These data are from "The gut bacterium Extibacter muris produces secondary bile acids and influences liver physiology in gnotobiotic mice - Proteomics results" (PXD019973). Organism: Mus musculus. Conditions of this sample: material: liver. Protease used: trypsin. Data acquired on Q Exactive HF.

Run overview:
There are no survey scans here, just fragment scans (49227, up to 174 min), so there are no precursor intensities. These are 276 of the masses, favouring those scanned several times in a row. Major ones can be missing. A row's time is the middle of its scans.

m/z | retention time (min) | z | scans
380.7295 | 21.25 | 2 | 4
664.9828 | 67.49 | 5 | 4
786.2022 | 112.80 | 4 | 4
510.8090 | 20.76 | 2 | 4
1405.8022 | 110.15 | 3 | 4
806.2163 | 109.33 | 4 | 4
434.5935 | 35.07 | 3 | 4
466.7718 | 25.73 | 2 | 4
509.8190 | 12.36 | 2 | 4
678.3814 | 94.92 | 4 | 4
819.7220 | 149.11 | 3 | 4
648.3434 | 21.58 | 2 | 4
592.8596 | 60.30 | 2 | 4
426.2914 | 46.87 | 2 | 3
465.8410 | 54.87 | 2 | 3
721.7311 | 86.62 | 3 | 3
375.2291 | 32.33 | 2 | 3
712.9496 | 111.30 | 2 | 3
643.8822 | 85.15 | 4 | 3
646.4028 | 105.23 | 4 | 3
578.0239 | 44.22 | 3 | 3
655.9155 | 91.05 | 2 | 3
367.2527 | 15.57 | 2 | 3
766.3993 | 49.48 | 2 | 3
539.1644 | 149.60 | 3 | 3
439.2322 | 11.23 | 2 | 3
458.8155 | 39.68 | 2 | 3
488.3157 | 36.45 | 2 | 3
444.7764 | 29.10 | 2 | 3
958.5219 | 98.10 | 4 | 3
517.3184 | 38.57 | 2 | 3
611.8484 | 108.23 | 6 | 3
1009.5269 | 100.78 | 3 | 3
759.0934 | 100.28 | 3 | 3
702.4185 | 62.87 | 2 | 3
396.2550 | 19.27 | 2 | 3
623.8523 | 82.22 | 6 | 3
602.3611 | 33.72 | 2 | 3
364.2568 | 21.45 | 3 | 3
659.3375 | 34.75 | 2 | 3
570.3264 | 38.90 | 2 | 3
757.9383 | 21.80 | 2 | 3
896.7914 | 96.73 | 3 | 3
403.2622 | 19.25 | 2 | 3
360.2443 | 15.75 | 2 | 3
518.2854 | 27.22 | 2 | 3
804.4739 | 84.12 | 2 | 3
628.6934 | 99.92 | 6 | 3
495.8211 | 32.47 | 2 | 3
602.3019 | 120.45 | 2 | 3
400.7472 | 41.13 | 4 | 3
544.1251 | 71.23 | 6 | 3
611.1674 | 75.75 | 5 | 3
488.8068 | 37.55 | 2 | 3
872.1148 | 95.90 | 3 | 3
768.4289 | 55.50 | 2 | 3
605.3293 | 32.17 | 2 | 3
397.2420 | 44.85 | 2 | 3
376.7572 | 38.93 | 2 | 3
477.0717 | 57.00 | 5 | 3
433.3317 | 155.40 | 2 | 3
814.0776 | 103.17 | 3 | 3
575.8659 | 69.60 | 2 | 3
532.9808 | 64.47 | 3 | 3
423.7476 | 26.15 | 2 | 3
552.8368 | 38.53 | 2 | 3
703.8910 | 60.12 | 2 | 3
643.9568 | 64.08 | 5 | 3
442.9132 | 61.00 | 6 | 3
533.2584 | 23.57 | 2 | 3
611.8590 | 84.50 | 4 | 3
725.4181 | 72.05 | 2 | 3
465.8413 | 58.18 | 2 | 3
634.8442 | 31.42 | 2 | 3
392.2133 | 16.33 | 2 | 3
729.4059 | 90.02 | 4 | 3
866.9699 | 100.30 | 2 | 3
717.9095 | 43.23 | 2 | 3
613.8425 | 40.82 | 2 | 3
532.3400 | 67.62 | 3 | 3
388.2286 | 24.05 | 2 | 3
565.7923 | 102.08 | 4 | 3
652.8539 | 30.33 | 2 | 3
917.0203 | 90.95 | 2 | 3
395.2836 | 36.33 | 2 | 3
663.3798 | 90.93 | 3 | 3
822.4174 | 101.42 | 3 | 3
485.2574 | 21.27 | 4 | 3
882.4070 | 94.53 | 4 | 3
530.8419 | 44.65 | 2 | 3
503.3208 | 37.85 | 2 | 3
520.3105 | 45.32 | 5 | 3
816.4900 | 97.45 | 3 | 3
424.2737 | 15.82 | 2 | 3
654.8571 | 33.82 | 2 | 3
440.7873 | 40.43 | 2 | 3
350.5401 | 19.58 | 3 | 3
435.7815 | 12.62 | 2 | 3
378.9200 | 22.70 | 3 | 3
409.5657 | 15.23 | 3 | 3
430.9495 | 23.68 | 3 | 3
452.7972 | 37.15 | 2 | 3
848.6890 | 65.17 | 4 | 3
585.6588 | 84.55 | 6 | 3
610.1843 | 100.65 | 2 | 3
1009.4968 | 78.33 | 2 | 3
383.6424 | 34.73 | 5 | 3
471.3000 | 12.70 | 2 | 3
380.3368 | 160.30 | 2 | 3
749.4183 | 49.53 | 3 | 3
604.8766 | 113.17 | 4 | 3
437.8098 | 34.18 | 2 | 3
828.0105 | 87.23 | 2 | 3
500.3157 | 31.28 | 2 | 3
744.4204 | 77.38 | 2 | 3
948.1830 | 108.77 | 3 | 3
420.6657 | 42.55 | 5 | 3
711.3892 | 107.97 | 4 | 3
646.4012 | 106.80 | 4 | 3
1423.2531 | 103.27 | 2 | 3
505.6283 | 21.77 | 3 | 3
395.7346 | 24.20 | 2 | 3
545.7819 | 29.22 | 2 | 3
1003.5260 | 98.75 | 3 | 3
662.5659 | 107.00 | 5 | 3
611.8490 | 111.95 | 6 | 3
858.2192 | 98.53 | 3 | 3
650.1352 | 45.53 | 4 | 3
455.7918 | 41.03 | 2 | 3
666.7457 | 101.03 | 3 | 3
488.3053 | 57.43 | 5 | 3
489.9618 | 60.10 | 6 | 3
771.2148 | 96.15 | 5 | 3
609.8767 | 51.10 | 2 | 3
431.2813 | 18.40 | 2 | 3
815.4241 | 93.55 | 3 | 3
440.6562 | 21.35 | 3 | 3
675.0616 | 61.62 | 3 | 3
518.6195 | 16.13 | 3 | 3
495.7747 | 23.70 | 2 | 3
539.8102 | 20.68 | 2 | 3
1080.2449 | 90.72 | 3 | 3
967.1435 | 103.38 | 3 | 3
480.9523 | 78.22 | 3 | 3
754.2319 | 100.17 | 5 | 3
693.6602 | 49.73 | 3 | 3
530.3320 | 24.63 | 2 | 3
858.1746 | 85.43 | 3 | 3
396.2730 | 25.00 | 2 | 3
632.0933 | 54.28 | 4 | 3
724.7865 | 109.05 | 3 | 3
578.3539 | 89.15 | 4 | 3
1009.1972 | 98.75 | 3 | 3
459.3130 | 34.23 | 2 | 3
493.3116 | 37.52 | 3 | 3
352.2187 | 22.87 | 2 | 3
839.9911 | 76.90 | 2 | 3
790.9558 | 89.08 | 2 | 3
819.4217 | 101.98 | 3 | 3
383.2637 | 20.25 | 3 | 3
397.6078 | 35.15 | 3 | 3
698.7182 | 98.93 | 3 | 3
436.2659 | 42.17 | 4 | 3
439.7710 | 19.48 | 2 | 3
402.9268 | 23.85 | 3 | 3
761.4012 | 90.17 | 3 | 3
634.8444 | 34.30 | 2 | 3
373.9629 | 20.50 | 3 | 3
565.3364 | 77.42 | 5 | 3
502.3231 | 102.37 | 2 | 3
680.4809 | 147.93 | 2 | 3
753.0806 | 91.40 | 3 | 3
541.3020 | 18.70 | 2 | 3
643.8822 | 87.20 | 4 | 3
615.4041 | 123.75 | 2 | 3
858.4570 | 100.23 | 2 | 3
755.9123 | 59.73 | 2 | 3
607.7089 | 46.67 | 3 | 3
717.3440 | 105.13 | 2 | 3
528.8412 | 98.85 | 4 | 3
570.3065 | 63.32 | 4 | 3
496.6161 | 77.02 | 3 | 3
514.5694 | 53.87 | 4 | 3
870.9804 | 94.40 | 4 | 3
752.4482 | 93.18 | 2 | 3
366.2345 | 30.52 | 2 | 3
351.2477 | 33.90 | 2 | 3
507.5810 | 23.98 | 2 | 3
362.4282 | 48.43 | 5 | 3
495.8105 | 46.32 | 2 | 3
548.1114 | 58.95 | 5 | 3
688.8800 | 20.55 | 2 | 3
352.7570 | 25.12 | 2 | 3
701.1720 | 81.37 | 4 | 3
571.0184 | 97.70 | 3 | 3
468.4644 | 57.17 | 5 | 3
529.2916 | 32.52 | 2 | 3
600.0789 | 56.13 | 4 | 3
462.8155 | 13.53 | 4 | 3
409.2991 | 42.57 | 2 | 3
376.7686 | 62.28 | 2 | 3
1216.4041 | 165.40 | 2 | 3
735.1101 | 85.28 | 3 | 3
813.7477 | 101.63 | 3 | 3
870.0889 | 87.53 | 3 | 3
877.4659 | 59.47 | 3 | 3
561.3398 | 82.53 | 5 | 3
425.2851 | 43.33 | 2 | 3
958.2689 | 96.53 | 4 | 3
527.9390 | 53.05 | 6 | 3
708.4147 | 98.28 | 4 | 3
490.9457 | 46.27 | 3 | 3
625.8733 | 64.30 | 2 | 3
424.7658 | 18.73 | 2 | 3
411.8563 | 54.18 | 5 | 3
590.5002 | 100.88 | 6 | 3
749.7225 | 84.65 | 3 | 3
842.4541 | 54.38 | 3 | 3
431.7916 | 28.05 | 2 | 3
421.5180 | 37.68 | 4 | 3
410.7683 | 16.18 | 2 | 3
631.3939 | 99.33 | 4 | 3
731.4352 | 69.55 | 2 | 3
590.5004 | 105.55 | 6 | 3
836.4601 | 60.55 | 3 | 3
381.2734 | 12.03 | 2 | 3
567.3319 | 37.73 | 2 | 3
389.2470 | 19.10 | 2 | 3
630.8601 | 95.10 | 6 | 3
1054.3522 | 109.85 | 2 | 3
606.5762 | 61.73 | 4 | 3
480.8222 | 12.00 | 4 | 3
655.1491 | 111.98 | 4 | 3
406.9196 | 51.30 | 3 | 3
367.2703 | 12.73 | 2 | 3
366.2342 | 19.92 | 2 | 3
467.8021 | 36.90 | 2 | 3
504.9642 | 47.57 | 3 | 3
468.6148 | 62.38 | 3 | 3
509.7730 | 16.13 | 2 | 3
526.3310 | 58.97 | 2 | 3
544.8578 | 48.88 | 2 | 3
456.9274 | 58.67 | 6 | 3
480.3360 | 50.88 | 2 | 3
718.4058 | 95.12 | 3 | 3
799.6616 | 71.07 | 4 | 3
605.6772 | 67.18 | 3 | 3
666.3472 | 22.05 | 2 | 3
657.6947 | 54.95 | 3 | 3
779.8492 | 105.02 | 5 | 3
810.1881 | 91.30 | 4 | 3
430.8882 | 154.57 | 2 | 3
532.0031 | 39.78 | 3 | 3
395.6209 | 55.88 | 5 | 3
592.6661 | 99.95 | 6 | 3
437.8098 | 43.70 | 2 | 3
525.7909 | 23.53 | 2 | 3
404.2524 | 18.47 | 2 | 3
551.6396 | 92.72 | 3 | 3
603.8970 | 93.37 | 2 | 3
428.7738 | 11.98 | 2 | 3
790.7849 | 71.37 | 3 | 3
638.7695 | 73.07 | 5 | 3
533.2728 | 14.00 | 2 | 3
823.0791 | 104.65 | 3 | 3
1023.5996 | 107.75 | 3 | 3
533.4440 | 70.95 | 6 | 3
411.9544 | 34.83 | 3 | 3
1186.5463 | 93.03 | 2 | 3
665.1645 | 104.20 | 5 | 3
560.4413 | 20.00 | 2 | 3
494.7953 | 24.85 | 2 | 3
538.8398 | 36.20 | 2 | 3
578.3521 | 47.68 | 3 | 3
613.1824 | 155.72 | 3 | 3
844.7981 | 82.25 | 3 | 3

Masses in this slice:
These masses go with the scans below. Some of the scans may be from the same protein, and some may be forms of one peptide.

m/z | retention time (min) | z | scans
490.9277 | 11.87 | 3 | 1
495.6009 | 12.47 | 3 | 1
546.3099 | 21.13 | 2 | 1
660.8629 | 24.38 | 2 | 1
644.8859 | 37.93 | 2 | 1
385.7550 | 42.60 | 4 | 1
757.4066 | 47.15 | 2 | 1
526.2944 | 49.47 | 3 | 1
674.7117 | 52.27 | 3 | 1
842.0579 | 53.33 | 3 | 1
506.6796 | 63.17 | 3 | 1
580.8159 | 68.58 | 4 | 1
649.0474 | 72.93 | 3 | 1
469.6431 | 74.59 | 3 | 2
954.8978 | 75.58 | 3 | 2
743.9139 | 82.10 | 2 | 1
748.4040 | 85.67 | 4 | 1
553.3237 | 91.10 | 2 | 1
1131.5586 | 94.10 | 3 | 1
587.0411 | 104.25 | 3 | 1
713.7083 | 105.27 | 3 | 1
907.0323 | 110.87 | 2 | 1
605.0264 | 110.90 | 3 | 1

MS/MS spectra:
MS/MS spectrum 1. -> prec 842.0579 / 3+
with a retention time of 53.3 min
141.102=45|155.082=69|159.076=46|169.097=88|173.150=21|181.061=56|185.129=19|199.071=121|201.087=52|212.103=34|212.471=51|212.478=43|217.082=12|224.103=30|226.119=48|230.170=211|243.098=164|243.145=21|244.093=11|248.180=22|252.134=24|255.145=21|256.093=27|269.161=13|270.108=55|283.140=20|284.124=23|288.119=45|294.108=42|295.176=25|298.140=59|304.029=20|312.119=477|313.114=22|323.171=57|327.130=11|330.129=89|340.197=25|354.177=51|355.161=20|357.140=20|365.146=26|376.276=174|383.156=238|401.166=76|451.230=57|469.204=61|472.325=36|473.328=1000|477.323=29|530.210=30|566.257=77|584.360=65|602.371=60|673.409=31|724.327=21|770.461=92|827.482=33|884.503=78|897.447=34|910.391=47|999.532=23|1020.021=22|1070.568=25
Annotated peaks:
- 376.276: y1 +K[TMT6plex]
- 473.328: y2 +P
- 602.371: y3 +E
- 673.409: y4 +A
- 770.461: y5 +P
- 827.482: y6 +G
- 884.503: y7 +G
- 999.532: y8 +D
- 1070.568: y9 +A
- 897.447: y17^2
- 243.098: b2 +[Acetyl]-AE
- 330.129: b3 +S
- 401.166: b4 +A
- 530.210: b5 +E
- 584.360: y3-18
- 312.119: b3-18
- 383.156: b4-18
- 141.102: int PA-28
- 155.082: int GP
- 159.076: int SA
- 169.097: int PA
- 199.071: int ES-18
- 201.087: int AE
- 212.103: int GGP
- 217.082: int ES
- 226.119: int PGA
- 244.093: int QD
- 252.134: int GPP
- 270.108: int ESA-18
- 283.140: int GGPA
- 288.119: int ESA
- 298.140: int PAE
- 323.171: int PPGA
- 327.130: int DGGP
- 354.177: int PGAQ
- 355.161: int GPAE
- 451.230: int PPGAQ
- 469.204: int PGAQD
- 566.257: int PPGAQD
- 230.170: cleaved tag
Peptide call: [Acetyl]-AESAESGGPPGAQDSAADGGPAEPK[TMT6plex]
Assignment confidence: confident

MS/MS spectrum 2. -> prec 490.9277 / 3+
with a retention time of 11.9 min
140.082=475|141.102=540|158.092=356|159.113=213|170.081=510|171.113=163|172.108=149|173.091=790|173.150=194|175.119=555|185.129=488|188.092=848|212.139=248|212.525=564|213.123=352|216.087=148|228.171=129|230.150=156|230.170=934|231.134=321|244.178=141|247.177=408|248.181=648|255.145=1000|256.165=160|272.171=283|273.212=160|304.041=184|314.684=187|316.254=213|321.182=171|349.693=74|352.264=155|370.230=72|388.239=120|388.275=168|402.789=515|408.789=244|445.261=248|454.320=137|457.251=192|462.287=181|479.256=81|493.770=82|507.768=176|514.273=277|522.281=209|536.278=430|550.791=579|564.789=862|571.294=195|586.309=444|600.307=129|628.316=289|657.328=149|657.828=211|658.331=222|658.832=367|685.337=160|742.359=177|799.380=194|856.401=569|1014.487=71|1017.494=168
Annotated peaks:
- 175.119: y1 +R
- 272.171: y2 +P
- 172.108: y3^2 +A
- 457.251: y5 +GG
- 514.273: y6 +G
- 571.294: y7 +G
- 628.316: y8 +G
- 685.337: y9 +G
- 742.359: y10 +G
- 799.380: y11 +G
- 856.401: y12 +G
- 388.239: b2 +[TMT6plex]-GT
- 445.261: b3 +G
- 479.256: b10^2
- 507.768: b11^2 +G
- 536.278: b12^2 +G
- 564.789: b13^2 +G
- 600.307: b14^2 +A
- 158.092: y1-17
- 255.145: y2-17
- 370.230: b2-18
- 230.170: cleaved tag
Peptide call: [TMT6plex]-GTGR[Methyl]GGGGGGGGGAPR
Assignment confidence: fairly confident

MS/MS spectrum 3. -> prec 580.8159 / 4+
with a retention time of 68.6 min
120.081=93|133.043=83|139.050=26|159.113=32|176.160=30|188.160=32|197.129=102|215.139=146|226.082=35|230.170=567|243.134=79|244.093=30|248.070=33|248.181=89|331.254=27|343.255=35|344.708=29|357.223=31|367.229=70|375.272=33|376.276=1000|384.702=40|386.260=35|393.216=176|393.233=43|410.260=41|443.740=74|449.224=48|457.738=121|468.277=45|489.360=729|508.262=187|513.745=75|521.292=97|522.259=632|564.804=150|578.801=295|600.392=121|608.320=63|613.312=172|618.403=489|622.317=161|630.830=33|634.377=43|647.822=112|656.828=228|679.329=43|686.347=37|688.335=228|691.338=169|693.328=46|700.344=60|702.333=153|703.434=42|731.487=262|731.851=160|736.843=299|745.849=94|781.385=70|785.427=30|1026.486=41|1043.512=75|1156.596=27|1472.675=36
Annotated peaks:
- 376.276: y1 +K[TMT6plex]
- 489.360: y2 +L
- 618.403: y3 +E
- 731.487: y4 +L
- 367.229: b1 +[TMT6plex]-H
- 785.427: b4 +FRD
- 393.216: b4^2
- 457.738: b5^2 +E
- 1043.512: b6 +E
- 522.259: b6^2
- 1156.596: b7 +L
- 578.801: b7^2
- 622.317: b8^2 +S
- 702.333: b9^2 +C[Carbamidomethyl]
- 745.849: b10^2 +S
- 600.392: y3-18
- 384.702: b4-17^2
- 449.224: b5-17^2
- 1026.486: b6-17
- 513.745: b6-17^2
- 613.312: b8-18^2
- 693.328: b9-18^2
- 1472.675: b10-18
- 736.843: b10-18^2
- 215.139: int EL-28
- 243.134: int EL
- 248.070: int SC[Carbamidomethyl]
- 120.081: imm F
- 133.043: imm C(cam)
- 230.170: cleaved tag
Peptide call: [TMT6plex]-HFRDEELSC[Carbamidomethyl]SVLELK[TMT6plex]
Assignment confidence: confident

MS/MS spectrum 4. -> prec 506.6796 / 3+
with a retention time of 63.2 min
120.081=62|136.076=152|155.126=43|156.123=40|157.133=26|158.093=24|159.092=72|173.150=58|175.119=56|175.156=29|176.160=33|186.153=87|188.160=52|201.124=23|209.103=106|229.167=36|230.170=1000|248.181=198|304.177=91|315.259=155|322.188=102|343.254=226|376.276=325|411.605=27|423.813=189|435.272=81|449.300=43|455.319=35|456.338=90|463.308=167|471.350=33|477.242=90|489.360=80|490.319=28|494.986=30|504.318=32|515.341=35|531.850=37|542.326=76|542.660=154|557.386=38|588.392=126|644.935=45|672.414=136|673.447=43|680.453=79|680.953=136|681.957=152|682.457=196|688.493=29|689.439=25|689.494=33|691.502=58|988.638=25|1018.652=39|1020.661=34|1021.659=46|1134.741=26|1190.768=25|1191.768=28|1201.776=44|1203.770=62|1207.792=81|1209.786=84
Annotated peaks:
- 376.276: y1 +K[TMT6plex]
- 489.360: y2 +L
- 423.813: y3^2 +K[TMT6plex]
- 531.850: y5^2 +TD
- 588.392: y6^2 +L
- 343.254: b1 +[TMT6plex]-I
- 456.338: b2 +L
- 557.386: b3 +T
- 672.414: b4 +D
- 515.341: b5^2 +K[TMT6plex]
- 471.350: y2-18
- 315.259: a1
- 230.170: cleaved tag
Peptide call: [TMT6plex]-ILTDK[TMT6plex]LK[TMT6plex]
Assignment confidence: confident

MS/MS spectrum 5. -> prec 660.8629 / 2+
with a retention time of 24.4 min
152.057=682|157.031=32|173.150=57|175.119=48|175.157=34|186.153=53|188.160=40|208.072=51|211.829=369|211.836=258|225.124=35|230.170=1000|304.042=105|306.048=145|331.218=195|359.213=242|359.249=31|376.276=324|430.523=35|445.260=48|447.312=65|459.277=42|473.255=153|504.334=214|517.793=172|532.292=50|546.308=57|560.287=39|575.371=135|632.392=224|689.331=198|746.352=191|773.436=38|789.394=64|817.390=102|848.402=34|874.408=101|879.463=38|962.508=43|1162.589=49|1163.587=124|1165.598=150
Annotated peaks:
- 376.276: y1 +K[TMT6plex]
- 447.312: y2 +A
- 504.334: y3 +G
- 575.371: y4 +A
- 632.392: y5 +G
- 962.508: y8 +NSE
- 359.213: b1 +[TMT6plex]-E
- 473.255: b2 +N
- 560.287: b3 +S
- 689.331: b4 +E
- 746.352: b5 +G
- 817.390: b6 +A
- 874.408: b7 +G
- 359.249: y1-17
- 331.218: a1
- 445.260: a2
- 532.292: a3
- 789.394: a6
- 230.170: cleaved tag
Peptide call: [TMT6plex]-ENSEGAGAK[TMT6plex]
Assignment confidence: confident

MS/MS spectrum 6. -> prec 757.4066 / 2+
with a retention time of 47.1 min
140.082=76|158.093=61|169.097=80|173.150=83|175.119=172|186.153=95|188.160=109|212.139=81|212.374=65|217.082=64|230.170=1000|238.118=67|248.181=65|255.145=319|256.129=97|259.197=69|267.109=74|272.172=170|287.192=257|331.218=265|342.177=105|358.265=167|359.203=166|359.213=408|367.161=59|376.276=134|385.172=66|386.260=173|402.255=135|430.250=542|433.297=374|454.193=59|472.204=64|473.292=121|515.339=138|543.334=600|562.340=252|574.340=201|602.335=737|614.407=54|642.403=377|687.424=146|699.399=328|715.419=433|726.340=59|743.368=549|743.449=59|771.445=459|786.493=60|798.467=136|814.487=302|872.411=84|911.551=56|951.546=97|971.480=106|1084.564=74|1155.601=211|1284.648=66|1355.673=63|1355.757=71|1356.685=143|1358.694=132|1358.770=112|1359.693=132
Annotated peaks:
- 175.119: y1 +R
- 272.172: y2 +P
- 359.203: y3 +S
- 743.368: y7
- 872.411: y8 +E
- 971.480: y9 +V
- 1084.564: y10 +L
- 359.213: b1 +[TMT6plex]-E
- 430.250: b2 +A
- 543.334: b3 +L
- 642.403: b4 +V
- 771.445: b5 +E
- 1155.601: b9
- 158.093: y1-17
- 255.145: y2-17
- 342.177: y3-17
- 726.340: y7-17
- 331.218: a1
- 402.255: a2
- 515.339: a3
- 614.407: a4
- 743.449: a5
- 169.097: int PA
- 217.082: int SE
- 238.118: int PAS-18
- 256.129: int PAS
- 385.172: int EPAS
- 472.204: int PASES
- 230.170: cleaved tag
Peptide call: [TMT6plex]-EALVEPASESPR
Assignment confidence: confident

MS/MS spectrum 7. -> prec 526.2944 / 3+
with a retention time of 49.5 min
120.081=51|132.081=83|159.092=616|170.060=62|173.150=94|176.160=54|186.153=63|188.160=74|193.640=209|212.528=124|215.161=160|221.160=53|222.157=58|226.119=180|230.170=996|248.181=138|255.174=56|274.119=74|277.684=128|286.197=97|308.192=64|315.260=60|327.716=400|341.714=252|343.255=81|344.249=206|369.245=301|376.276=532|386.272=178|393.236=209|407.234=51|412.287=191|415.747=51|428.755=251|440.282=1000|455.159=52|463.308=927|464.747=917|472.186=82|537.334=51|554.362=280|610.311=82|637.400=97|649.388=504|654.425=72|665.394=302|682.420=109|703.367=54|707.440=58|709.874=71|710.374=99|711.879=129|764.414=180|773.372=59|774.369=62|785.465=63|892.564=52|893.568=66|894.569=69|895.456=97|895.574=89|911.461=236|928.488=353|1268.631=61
Annotated peaks:
- 376.276: y1 +K[TMT6plex]
- 463.308: y2 +S
- 649.388: y3 +W
- 764.414: y4 +D
- 895.456: y5 +M
- 386.272: b1 +[TMT6plex]-R
- 193.640: b1^2
- 554.362: b3 +AP
- 277.684: b3^2
- 682.420: b4 +Q
- 341.714: b4^2
- 407.234: b5^2 +M
- 928.488: b6 +D
- 464.747: b6^2
- 440.282: b2-17
- 537.334: b3-17
- 665.394: b4-17
- 911.461: b6-17
- 654.425: a4
- 226.119: int PQ
- 274.119: int WS
- 472.186: int PQMD
- 159.092: imm W
- 230.170: cleaved tag
Peptide call: [TMT6plex]-RAPQMDWSK[TMT6plex]
Assignment confidence: confident

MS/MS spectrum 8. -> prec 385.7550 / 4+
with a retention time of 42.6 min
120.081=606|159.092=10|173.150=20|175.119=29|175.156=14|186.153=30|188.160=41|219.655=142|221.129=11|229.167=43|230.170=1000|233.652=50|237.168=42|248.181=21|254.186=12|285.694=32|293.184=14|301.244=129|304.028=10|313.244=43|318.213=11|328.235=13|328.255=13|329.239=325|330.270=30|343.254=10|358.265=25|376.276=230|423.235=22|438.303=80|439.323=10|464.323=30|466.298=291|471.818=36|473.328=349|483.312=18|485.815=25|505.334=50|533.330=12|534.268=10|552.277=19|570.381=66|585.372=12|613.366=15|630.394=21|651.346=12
Annotated peaks:
- 376.276: y1 +K[TMT6plex]
- 473.328: y2 +P
- 237.168: y2^2
- 570.381: y3 +P
- 285.694: y3^2
- 464.323: y4^2 +K[TMT6plex]
- 329.239: b1 +[TMT6plex]-V
- 466.298: b2 +H
- 233.652: b2^2
- 613.366: b3 +F
- 485.815: b4^2 +K[TMT6plex]
- 358.265: y1-18
- 301.244: a1
- 438.303: a2
- 585.372: a3
- 505.334: int FK[TMT6plex]
- 120.081: imm F
- 230.170: cleaved tag
Peptide call: [TMT6plex]-VHFK[TMT6plex]PPK[TMT6plex]
Assignment confidence: confident

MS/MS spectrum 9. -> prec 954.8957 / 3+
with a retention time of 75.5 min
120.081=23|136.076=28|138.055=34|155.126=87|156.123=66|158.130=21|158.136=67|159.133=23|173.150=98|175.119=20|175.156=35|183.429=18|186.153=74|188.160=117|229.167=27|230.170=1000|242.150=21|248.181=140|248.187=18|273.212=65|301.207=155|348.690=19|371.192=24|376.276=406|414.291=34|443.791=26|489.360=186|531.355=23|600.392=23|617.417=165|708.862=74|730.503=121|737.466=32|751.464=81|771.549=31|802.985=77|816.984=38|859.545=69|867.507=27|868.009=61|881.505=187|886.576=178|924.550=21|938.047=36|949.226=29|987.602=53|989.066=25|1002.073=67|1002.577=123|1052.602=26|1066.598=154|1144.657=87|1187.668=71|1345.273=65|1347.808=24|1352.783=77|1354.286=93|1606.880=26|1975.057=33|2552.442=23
Annotated peaks:
- 376.276: y1 +K[TMT6plex]
- 489.360: y2 +L
- 617.417: y3 +Q
- 730.503: y4 +I
- 859.545: y5 +E
- 987.602: y6 +Q
- 301.207: b1 +[TMT6plex]-A
- 414.291: b2 +L
- 771.549: b3 +K[TMT6plex]
- 886.576: b4 +D
- 443.791: b4^2
- 1144.657: b6 +EE
- 751.464: b7^2 +K[TMT6plex]
- 816.984: b8^2 +M
- 881.505: b9^2 +E
- 938.047: b10^2 +L
- 1002.073: b11^2 +Q
- 1066.598: b12^2 +E
- 600.392: y3-17
- 273.212: a1
- 242.150: int LQ
- 371.192: int ELQ
- 230.170: cleaved tag
- 1002.577: b11^2 13C
Peptide call: [TMT6plex]-ALK[TMT6plex]DEEK[TMT6plex]MELQEIQLK[TMT6plex] picked at isotope +1
Assignment confidence: fairly confident

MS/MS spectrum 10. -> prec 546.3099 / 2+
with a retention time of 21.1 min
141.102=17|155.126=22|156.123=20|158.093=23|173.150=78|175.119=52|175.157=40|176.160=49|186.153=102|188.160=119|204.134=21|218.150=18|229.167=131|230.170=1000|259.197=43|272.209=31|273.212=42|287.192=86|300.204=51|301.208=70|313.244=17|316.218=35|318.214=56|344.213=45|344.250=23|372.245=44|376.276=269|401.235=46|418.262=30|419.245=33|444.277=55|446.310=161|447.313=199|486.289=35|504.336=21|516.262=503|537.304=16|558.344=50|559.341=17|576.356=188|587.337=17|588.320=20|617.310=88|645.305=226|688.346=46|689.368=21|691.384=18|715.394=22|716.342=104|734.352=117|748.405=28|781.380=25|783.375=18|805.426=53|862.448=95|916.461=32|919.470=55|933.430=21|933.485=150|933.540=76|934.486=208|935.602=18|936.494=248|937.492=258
Annotated peaks:
- 376.276: y1 +K[TMT6plex]
- 447.313: y2 +A
- 576.356: y3 +E
- 691.384: y4 +D
- 748.405: y5 +G
- 805.426: y6 +G
- 287.192: b1 +[TMT6plex]-G
- 344.213: b2 +G
- 401.235: b3 +G
- 516.262: b4 +D
- 645.305: b5 +E
- 716.342: b6 +A
- 558.344: y3-18
- 259.197: a1
- 316.218: a2
- 617.310: a5
- 688.346: a6
- 537.304: precursor-18^2
- 230.170: cleaved tag
Peptide call: [TMT6plex]-GGGDEAK[TMT6plex]
Assignment confidence: confident

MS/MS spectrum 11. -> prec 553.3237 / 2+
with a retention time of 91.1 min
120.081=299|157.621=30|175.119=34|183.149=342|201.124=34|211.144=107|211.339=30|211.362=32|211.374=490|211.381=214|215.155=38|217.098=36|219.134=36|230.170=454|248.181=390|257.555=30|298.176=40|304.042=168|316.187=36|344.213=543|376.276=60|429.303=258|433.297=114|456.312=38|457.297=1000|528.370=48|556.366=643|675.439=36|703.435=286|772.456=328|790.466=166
Annotated peaks:
- 219.134: y2 +LS
- 316.187: y3 +P
- 344.213: b1 +[TMT6plex]-N
- 457.297: b2 +I
- 556.366: b3 +V
- 703.435: b4 +F
- 790.466: b5 +S
- 201.124: y2-18
- 298.176: y3-18
- 772.456: b5-18
- 429.303: a2
- 528.370: a3
- 675.439: a4
- 183.149: int PL-28
- 211.144: int PL
- 120.081: imm F
- 230.170: cleaved tag
Peptide call: [TMT6plex]-NIVFSPLS
Assignment confidence: confident

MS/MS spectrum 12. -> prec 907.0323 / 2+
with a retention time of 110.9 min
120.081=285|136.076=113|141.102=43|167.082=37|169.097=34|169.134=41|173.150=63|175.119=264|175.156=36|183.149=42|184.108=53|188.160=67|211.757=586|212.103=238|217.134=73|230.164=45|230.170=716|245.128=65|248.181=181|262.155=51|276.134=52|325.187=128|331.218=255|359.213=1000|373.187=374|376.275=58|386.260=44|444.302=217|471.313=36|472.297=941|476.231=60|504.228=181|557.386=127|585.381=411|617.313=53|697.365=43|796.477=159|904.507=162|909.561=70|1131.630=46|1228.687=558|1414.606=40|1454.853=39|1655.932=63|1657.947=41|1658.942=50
Annotated peaks:
- 175.119: y1 +R
- 904.507: y7
- 1131.630: y9 +NI
- 1228.687: y10 +P
- 1454.853: y12 +LI
- 359.213: b1 +[TMT6plex]-E
- 472.297: b2 +L
- 585.381: b3 +I
- 796.477: b5 +PN
- 909.561: b6 +I
- 331.218: a1
- 444.302: a2
- 557.386: a3
- 184.108: int PN-28
- 212.103: int PN
- 217.134: int PF-28
- 245.128: int PF
- 276.134: int FQ
- 325.187: int IPN
- 373.187: int PFQ
- 504.228: int PFQM
- 617.313: int PFQML
- 697.365: int PNIPFQ
- 120.081: imm F
- 230.170: cleaved tag
Peptide call: [TMT6plex]-ELIPNIPFQMLLR
Assignment confidence: confident

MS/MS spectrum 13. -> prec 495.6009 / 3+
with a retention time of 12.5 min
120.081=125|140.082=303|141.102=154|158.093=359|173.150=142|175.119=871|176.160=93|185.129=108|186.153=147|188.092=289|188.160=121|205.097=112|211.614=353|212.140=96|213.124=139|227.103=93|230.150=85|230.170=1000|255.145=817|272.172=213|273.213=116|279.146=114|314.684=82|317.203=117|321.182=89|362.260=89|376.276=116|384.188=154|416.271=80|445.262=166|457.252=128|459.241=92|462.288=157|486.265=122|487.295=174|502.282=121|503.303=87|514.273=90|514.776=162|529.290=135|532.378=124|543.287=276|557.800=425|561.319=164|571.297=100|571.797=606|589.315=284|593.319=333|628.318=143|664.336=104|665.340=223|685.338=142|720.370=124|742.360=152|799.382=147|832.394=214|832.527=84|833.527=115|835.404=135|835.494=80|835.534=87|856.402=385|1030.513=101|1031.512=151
Relative to scan 2, this peptide measures about 14.02 Da heavier. Recurring here: that scan's y5, y6, y7, y8, y9, y10, y11 and y12. Shifted by that mass, divided by the ion's charge: that scan's b10^2 to 486.265, b11^2 to 514.776, b12^2 to 543.287, b13^2 to 571.797.
Annotated peaks:
- 175.119: y1 +R
- 272.172: y2 +P
- 457.252: y5 +GGA
- 514.273: y6 +G
- 571.297: y7 +G
- 628.318: y8 +G
- 685.338: y9 +G
- 742.360: y10 +G
- 799.382: y11 +G
- 856.402: y12 +G
- 445.262: b3 +[TMT6plex]-GTG
- 486.265: b10^2
- 514.776: b11^2 +G
- 543.287: b12^2 +G
- 571.797: b13^2 +G
- 158.093: y1-17
- 255.145: y2-17
- 230.170: cleaved tag
Peptide call: [TMT6plex]-GTGR[Dimethyl]GGGGGGGGGAPR
Assignment confidence: fairly confident

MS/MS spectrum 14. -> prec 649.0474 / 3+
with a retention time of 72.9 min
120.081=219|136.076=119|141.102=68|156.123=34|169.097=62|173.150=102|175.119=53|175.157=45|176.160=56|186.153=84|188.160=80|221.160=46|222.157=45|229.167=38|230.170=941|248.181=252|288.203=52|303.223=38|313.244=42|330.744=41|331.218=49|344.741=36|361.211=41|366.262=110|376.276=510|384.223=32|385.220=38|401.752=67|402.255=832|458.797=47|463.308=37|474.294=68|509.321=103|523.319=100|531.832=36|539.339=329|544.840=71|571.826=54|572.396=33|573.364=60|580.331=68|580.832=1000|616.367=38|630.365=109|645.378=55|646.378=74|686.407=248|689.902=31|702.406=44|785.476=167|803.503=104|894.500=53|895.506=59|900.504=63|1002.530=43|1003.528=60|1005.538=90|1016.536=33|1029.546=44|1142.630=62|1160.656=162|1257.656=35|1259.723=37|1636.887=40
Annotated peaks:
- 376.276: y1 +K[TMT6plex]
- 539.339: y2 +Y
- 686.407: y3 +F
- 785.476: y4 +V
- 900.504: y5 +D
- 1029.546: y6 +E
- 1142.630: y7 +I
- 1257.656: y8 +D
- 331.218: b1 +[TMT6plex]-T
- 344.741: b2^2 +K[TMT6plex]
- 803.503: b3 +D
- 402.255: b3^2
- 458.797: b4^2 +I
- 523.319: b5^2 +E
- 1160.656: b6 +D
- 580.832: b6^2
- 1259.723: b7 +V
- 630.365: b7^2
- 303.223: a1
- 120.081: imm F
- 136.076: imm Y
- 230.170: cleaved tag
Peptide call: [TMT6plex]-TK[TMT6plex]DIEDVFYK[TMT6plex]
Assignment confidence: confident

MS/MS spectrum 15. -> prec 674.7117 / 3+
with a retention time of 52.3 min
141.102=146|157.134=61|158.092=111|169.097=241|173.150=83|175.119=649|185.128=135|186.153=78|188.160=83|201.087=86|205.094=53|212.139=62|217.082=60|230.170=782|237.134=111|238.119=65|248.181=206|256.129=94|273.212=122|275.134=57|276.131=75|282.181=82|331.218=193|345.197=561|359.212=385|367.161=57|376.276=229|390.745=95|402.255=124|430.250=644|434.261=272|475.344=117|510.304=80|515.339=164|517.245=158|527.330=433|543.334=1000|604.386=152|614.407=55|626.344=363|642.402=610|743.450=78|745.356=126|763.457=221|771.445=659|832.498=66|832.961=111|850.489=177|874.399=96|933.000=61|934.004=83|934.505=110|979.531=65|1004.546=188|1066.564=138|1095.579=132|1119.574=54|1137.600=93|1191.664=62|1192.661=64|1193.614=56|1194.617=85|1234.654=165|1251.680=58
Relative to scan 6, this peptide measures about 508.31 Da heavier. The peaks in common include that scan's b1, b2, b3, b4, b5 and y1. Moved by the same mass: that scan's y7 to 1251.680 (y12 here).
Annotated peaks:
- 175.119: y1 +R
- 527.330: y5
- 390.745: y7^2 +PR
- 434.261: y8^2 +S
- 1251.680: y12
- 626.344: y12^2
- 359.212: b1 +[TMT6plex]-E
- 430.250: b2 +A
- 543.334: b3 +L
- 642.402: b4 +V
- 771.445: b5 +E
- 158.092: y1-17
- 510.304: y5-17
- 763.457: y7-17
- 979.531: y9-17
- 1066.564: y10-17
- 1234.654: y12-17
- 850.489: b6-18
- 1137.600: b9-18
- 331.218: a1
- 402.255: a2
- 515.339: a3
- 614.407: a4
- 743.450: a5
- 141.102: int PA-28
- 157.134: int AL-28
- 169.097: int PA
- 185.128: int AL
- 217.082: int SE
- 238.119: int PAS-18
- 256.129: int PAS
- 282.181: int PAL
- 230.170: cleaved tag
Peptide call: [TMT6plex]-EALVEPASESPRPALAR
Assignment confidence: confident

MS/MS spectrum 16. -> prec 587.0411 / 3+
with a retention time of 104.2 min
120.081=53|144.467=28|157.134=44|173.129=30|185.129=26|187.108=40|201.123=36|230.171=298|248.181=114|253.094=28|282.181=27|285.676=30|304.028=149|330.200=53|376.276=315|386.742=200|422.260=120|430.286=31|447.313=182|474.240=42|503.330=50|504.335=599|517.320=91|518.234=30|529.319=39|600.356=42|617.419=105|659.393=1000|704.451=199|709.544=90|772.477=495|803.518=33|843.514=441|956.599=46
Annotated peaks:
- 376.276: y1 +K[TMT6plex]
- 447.313: y2 +A
- 504.335: y3 +G
- 617.419: y4 +L
- 704.451: y5 +S
- 803.518: y6 +V
- 430.286: b2 +[TMT6plex]-SI
- 517.320: b3 +S
- 659.393: b5 +AA
- 772.477: b6 +L
- 843.514: b7 +A
- 956.599: b8 +L
- 157.134: int AL-28
- 173.129: int IS-28
- 185.129: int AL
- 187.108: int VS
- 201.123: int IS
- 230.171: cleaved tag
Peptide call: [TMT6plex]-SISAALALVSLGAK[TMT6plex]
Assignment confidence: leaning
Close rivals: [TMT6plex]-SISAALAIVSLGAK[TMT6plex] [doubtful]
Leucine and isoleucine cannot be told apart here.

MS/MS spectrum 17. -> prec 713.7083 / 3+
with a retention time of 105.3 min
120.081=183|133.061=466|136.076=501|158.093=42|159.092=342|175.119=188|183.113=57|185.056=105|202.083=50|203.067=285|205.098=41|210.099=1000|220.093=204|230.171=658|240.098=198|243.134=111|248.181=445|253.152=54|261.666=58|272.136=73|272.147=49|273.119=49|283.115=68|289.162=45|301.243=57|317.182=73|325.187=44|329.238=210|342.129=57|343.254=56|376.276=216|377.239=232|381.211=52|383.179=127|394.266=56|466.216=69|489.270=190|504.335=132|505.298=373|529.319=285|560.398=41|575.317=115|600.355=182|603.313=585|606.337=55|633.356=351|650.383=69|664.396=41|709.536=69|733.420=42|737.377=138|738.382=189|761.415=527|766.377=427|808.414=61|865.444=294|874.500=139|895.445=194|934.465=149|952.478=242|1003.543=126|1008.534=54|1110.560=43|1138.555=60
Annotated peaks:
- 175.119: y1 +R
- 289.162: y2 +N
- 606.337: y5 +GFL
- 737.377: y6 +M
- 808.414: y7 +A
- 895.445: y8 +S
- 1008.534: y9 +L
- 377.239: b1 +[TMT6plex]-F
- 505.298: b2 +Q
- 633.356: b3 +Q
- 761.415: b4 +Q
- 874.500: b5 +L
- 1003.543: b6 +E
- 158.093: y1-17
- 272.136: y2-17
- 733.420: a4
- 120.081: imm F
- 230.171: cleaved tag
Peptide call: [TMT6plex]-FQQQLEQLSAMGFLNR
Assignment confidence: fairly confident

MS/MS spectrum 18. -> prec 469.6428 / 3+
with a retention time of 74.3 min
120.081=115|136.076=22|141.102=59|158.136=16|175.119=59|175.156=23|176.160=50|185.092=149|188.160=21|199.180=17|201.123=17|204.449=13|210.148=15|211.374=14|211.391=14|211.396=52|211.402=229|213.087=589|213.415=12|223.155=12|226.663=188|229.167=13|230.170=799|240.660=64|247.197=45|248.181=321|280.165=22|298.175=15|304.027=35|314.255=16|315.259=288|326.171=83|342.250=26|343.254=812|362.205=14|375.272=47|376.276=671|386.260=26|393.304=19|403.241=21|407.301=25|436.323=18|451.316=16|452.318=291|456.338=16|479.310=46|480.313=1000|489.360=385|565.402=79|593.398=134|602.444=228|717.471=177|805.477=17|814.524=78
Annotated peaks:
- 376.276: y1 +K[TMT6plex]
- 489.360: y2 +I
- 602.444: y3 +I
- 717.471: y4 +D
- 814.524: y5 +P
- 343.254: b1 +[TMT6plex]-L
- 480.313: b2 +H
- 240.660: b2^2
- 593.398: b3 +I
- 805.477: b5 +PD
- 403.241: b5^2
- 315.259: a1
- 452.318: a2
- 565.402: a3
- 185.092: int PD-28
- 213.087: int PD
- 326.171: int IPD
- 230.170: cleaved tag
Peptide call: [TMT6plex]-LHIPDIIK[TMT6plex]
Assignment confidence: confident

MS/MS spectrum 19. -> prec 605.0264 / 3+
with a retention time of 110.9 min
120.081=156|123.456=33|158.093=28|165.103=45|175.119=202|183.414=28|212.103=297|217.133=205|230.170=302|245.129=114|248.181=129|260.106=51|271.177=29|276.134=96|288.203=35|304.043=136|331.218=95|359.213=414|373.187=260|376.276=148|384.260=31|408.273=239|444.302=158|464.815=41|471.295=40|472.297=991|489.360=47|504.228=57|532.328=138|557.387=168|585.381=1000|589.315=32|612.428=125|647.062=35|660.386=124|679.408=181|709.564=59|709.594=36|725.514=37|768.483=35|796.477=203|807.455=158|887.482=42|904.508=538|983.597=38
The same neutral mass as scan 12, in a different charge state and at about the same time. Shared peaks include that scan's b1, b2, b3, b5, y1 and y7.
Annotated peaks:
- 175.119: y1 +R
- 288.203: y2 +L
- 532.328: y4 +ML
- 660.386: y5 +Q
- 807.455: y6 +F
- 904.508: y7 +P
- 359.213: b1 +[TMT6plex]-E
- 472.297: b2 +L
- 585.381: b3 +I
- 796.477: b5 +PN
- 158.093: y1-17
- 271.177: y2-17
- 384.260: y3-17
- 887.482: y7-17
- 331.218: a1
- 444.302: a2
- 557.387: a3
- 768.483: a5
- 212.103: int PN
- 217.133: int PF-28
- 245.129: int PF
- 260.106: int QM
- 276.134: int FQ
- 373.187: int PFQ
- 504.228: int PFQM
- 120.081: imm F
- 230.170: cleaved tag
Peptide call: [TMT6plex]-ELIPNIPFQMLLR
Assignment confidence: confident

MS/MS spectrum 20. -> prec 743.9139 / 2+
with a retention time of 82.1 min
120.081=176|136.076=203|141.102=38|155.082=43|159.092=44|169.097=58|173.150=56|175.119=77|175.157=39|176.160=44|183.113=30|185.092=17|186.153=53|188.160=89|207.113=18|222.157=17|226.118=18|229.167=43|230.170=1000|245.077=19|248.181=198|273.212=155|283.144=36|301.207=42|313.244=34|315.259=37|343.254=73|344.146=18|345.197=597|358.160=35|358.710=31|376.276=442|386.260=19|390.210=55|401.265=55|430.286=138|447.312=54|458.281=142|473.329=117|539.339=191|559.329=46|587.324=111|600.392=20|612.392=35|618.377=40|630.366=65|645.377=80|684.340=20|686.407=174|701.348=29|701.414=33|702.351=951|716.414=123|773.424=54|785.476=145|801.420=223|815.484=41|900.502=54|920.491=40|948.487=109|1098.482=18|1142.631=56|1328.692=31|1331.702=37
Compared with scan 14, the neutral mass is about 458.31 Da lighter. The peaks in common include that scan's y1, y2, y3, y4, y5 and y7. Moved by the same mass: scan 14's b3 to 345.197 (b1 here), b6 to 702.351 (b4 here), b7 to 801.420 (b5 here).
Annotated peaks:
- 376.276: y1 +K[TMT6plex]
- 539.339: y2 +Y
- 686.407: y3 +F
- 785.476: y4 +V
- 900.502: y5 +D
- 1142.631: y7 +IE
- 345.197: b1 +[TMT6plex]-D
- 458.281: b2 +I
- 587.324: b3 +E
- 702.351: b4 +D
- 801.420: b5 +V
- 948.487: b6 +F
- 684.340: b4-18
- 430.286: a2
- 559.329: a3
- 773.424: a5
- 920.491: a6
- 245.077: int ED
- 344.146: int EDV
- 358.160: int IED
- 120.081: imm F
- 136.076: imm Y
- 230.170: cleaved tag
Peptide call: [TMT6plex]-DIEDVFYK[TMT6plex]
Assignment confidence: confident

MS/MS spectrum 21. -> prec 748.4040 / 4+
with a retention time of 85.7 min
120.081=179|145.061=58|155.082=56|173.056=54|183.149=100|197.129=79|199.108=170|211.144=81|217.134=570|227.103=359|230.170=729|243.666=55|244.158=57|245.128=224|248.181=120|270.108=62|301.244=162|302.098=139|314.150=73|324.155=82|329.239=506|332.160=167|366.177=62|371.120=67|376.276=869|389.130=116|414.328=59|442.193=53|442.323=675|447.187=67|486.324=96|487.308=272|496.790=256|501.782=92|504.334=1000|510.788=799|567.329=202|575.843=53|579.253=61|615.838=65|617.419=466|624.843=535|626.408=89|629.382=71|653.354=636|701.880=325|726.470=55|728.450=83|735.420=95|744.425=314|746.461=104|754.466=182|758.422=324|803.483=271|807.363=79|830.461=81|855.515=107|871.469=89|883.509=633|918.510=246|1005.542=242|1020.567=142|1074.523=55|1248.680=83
Annotated peaks:
- 376.276: y1 +K[TMT6plex]
- 504.334: y2 +Q
- 617.419: y3 +I
- 746.461: y4 +E
- 803.483: y5 +G
- 918.510: y6 +N[Deamidated]
- 1005.542: y7 +S
- 329.239: b1 +[TMT6plex]-V
- 442.323: b2 +I
- 626.408: b4 +PS
- 754.466: b5 +Q
- 883.509: b6 +E
- 1020.567: b7 +H
- 510.788: b7^2
- 567.329: b8^2 +L
- 1248.680: b9 +D
- 624.843: b9^2
- 653.354: b10^2 +G
- 701.880: b11^2 +P
- 758.422: b12^2 +L
- 871.469: b14^2 +PE
- 486.324: y2-18
- 487.308: y2-17
- 244.158: y2-17^2
- 728.450: y4-18
- 501.782: b7-18^2
- 615.838: b9-18^2
- 301.244: a1
- 414.328: a2
- 726.470: a5
- 855.515: a6
- 145.061: int DG-28
- 155.082: int GP
- 173.056: int DG
- 183.149: int IP-28
- 199.108: int PE-28
- 211.144: int IP
- 217.134: int PF-28
- 227.103: int PE
- 245.128: int PF
- 270.108: int DGP
- 302.098: int N[Deamidated]GE
- 314.150: int PFS-18
- 324.155: int PEP
- 332.160: int PFS
- 366.177: int HLD
- 389.130: int SN[Deamidated]GE
- 442.193: int PSQE
- 447.187: int PFSN[Deamidated]
- 579.253: int PSQEH
- 120.081: imm F
- 230.170: cleaved tag
Peptide call: [TMT6plex]-VIPSQEHLDGPLPEPFSN[Deamidated]GEIQK[TMT6plex]
Assignment confidence: confident

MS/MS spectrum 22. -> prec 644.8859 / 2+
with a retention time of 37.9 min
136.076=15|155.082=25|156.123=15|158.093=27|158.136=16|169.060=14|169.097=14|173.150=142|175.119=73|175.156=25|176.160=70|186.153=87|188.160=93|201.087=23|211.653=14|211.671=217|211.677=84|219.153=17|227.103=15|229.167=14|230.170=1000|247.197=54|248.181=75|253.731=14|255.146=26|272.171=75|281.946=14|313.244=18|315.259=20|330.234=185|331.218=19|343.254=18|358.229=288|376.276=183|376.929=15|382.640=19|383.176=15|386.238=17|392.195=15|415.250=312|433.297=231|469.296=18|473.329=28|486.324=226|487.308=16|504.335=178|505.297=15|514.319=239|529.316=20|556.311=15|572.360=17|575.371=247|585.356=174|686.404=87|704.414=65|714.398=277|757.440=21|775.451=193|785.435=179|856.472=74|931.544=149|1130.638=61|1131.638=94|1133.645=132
Annotated peaks:
- 376.276: y1 +K[TMT6plex]
- 433.297: y2 +G
- 504.335: y3 +A
- 575.371: y4 +A
- 704.414: y5 +E
- 775.451: y6 +A
- 931.544: y8 +GV
- 358.229: b1 +[TMT6plex]-Q
- 415.250: b2 +G
- 514.319: b3 +V
- 585.356: b4 +A
- 714.398: b5 +E
- 785.435: b6 +A
- 856.472: b7 +A
- 487.308: y3-17
- 686.404: y5-18
- 757.440: y6-18
- 330.234: a1
- 486.324: a3
- 201.087: int AE
- 230.170: cleaved tag
Peptide call: [TMT6plex]-QGVAEAAGK[TMT6plex]
Assignment confidence: confident

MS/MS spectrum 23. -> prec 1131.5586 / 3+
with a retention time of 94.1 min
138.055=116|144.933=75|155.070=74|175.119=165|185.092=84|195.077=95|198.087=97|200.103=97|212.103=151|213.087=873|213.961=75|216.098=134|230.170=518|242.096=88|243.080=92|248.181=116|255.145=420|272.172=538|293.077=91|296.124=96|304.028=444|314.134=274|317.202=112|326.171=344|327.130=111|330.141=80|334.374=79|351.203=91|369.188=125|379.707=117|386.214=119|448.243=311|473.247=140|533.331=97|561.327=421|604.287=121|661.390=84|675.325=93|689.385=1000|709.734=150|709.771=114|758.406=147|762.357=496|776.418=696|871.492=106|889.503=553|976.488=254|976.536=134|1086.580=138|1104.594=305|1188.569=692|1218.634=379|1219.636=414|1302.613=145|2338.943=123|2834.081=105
Annotated peaks:
- 175.119: y1 +R
- 272.172: y2 +P
- 386.214: y3 +N
- 473.247: y4 +S
- 604.287: y5 +M
- 675.325: y6 +A
- 762.357: y7 +S
- 976.488: y9 +TL
- 1188.569: y11 +PD
- 1302.613: y12 +N
- 317.202: b1 +[TMT6plex]-S
- 448.243: b2 +M
- 561.327: b3 +L
- 689.385: b4 +Q
- 776.418: b5 +S
- 889.503: b6 +L
- 976.536: b7 +S
- 1104.594: b8 +Q
- 1218.634: b9 +N
- 255.145: y2-17
- 369.188: y3-17
- 758.406: b5-18
- 871.492: b6-18
- 1086.580: b8-18
- 533.331: a3
- 661.390: a4
- 185.092: int PD-28
- 198.087: int QS-18
- 200.103: int AQ
- 212.103: int NP
- 213.087: int PD
- 216.098: int QS
- 296.124: int PDT-18
- 314.134: int PDT
- 326.171: int PDL
- 327.130: int NPD
- 330.141: int SQN
- 230.170: cleaved tag
- 1219.636: b9 13C
Peptide call: [TMT6plex]-SMLQSLSQNPDLAAQM[Oxidation]QNPDTLSAMSNPR picked at isotope +2
Assignment confidence: leaning
Close rivals: [TMT6plex]-SMLQSLSQNP[Oxidation]DLAAQMQNPDTLSAMSNPR picked at isotope +2 [doubtful]
The doubt is over which residue is modified.

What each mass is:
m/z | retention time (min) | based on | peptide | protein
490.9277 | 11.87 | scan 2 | [TMT6plex]-GTGR[Methyl]GGGGGGGGGAPR | Srsf1
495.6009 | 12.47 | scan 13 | [TMT6plex]-GTGR[Dimethyl]GGGGGGGGGAPR | Srsf1
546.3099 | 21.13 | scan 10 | [TMT6plex]-GGGDEAK[TMT6plex] | Nherf1
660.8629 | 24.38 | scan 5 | [TMT6plex]-ENSEGAGAK[TMT6plex] | Pfdn2
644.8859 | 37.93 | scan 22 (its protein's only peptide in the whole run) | [TMT6plex]-QGVAEAAGK[TMT6plex] | Snca (rests on one peptide)
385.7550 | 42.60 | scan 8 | [TMT6plex]-VHFK[TMT6plex]PPK[TMT6plex] | Mix23
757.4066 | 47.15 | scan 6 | [TMT6plex]-EALVEPASESPR | Nherf1
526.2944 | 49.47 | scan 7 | [TMT6plex]-RAPQMDWSK[TMT6plex] | Nherf1
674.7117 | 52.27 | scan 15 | [TMT6plex]-EALVEPASESPRPALAR | Nherf1
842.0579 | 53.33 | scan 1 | [Acetyl]-AESAESGGPPGAQDSAADGGPAEPK[TMT6plex] | Ubqln1
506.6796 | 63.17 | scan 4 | [TMT6plex]-ILTDK[TMT6plex]LK[TMT6plex] | Tpm3 (or a close relative)
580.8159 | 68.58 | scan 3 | [TMT6plex]-HFRDEELSC[Carbamidomethyl]SVLELK[TMT6plex] | Serpina3k (or a close relative)
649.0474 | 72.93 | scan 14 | [TMT6plex]-TK[TMT6plex]DIEDVFYK[TMT6plex] | Srsf1
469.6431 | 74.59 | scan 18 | [TMT6plex]-LHIPDIIK[TMT6plex] | Pc
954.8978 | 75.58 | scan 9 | [TMT6plex]-ALK[TMT6plex]DEEK[TMT6plex]MELQEIQLK[TMT6plex] picked at isotope +1 | Tpm3 (or a close relative)
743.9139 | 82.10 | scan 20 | [TMT6plex]-DIEDVFYK[TMT6plex] | Srsf1
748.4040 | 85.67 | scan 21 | [TMT6plex]-VIPSQEHLDGPLPEPFSN[Deamidated]GEIQK[TMT6plex] | Nherf1
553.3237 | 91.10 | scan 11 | [TMT6plex]-NIVFSPLS | Serpina3k (or a close relative)
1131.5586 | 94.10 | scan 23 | [TMT6plex]-SMLQSLSQNPDLAAQM[Oxidation]QNPDTLSAMSNPR picked at isotope +2 (site uncertain) | a variant or close relative of Ubqln1
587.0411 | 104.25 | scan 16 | [TMT6plex]-SISAALALVSLGAK[TMT6plex] (I or L uncertain) | Serpina3k (or a close relative)
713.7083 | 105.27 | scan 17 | [TMT6plex]-FQQQLEQLSAMGFLNR | Ubqln1
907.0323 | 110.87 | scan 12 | [TMT6plex]-ELIPNIPFQMLLR | Pc
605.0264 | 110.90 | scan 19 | [TMT6plex]-ELIPNIPFQMLLR | Pc

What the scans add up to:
- Scans 1, 17 and 23: 3 peptides of Ubiquilin-1 (Ubqln1, Q8R317) or of its close relatives.
- Scans 2, 13, 14 and 20: 3 peptides of Serine/arginine-rich splicing factor 1 (Srsf1, Q6PDM2). These scans cover residues 29-38 and 94-109 of its 248 residues.
- Scans 3, 11 and 16: 3 peptides of Serine protease inhibitor A3K (Serpina3k, P07759). These scans cover residues 71-91 and 252-266 of its 418 residues. Each could also come from a close relative.
- Scans 4 and 9: 2 peptides of Isoform 2 of Tropomyosin alpha-3 chain (Tpm3, P21107-2). These scans cover residues 98-113 and 191-197 of its 248 residues. Each could also come from a close relative.
- Scans 6, 7, 10, 15 and 21: 5 peptides of Na(+)/H(+) exchange regulatory cofactor NHE-RF1 (Nherf1, P70441). These scans cover residues 216-222, 239-261, 266-282 and 339-347 of its 355 residues.
- Scans 12, 18 and 19: 2 peptides of Pyruvate carboxylase, mitochondrial (Pc, Q05920). These scans cover residues 97-104 and 632-644 of its 1178 residues.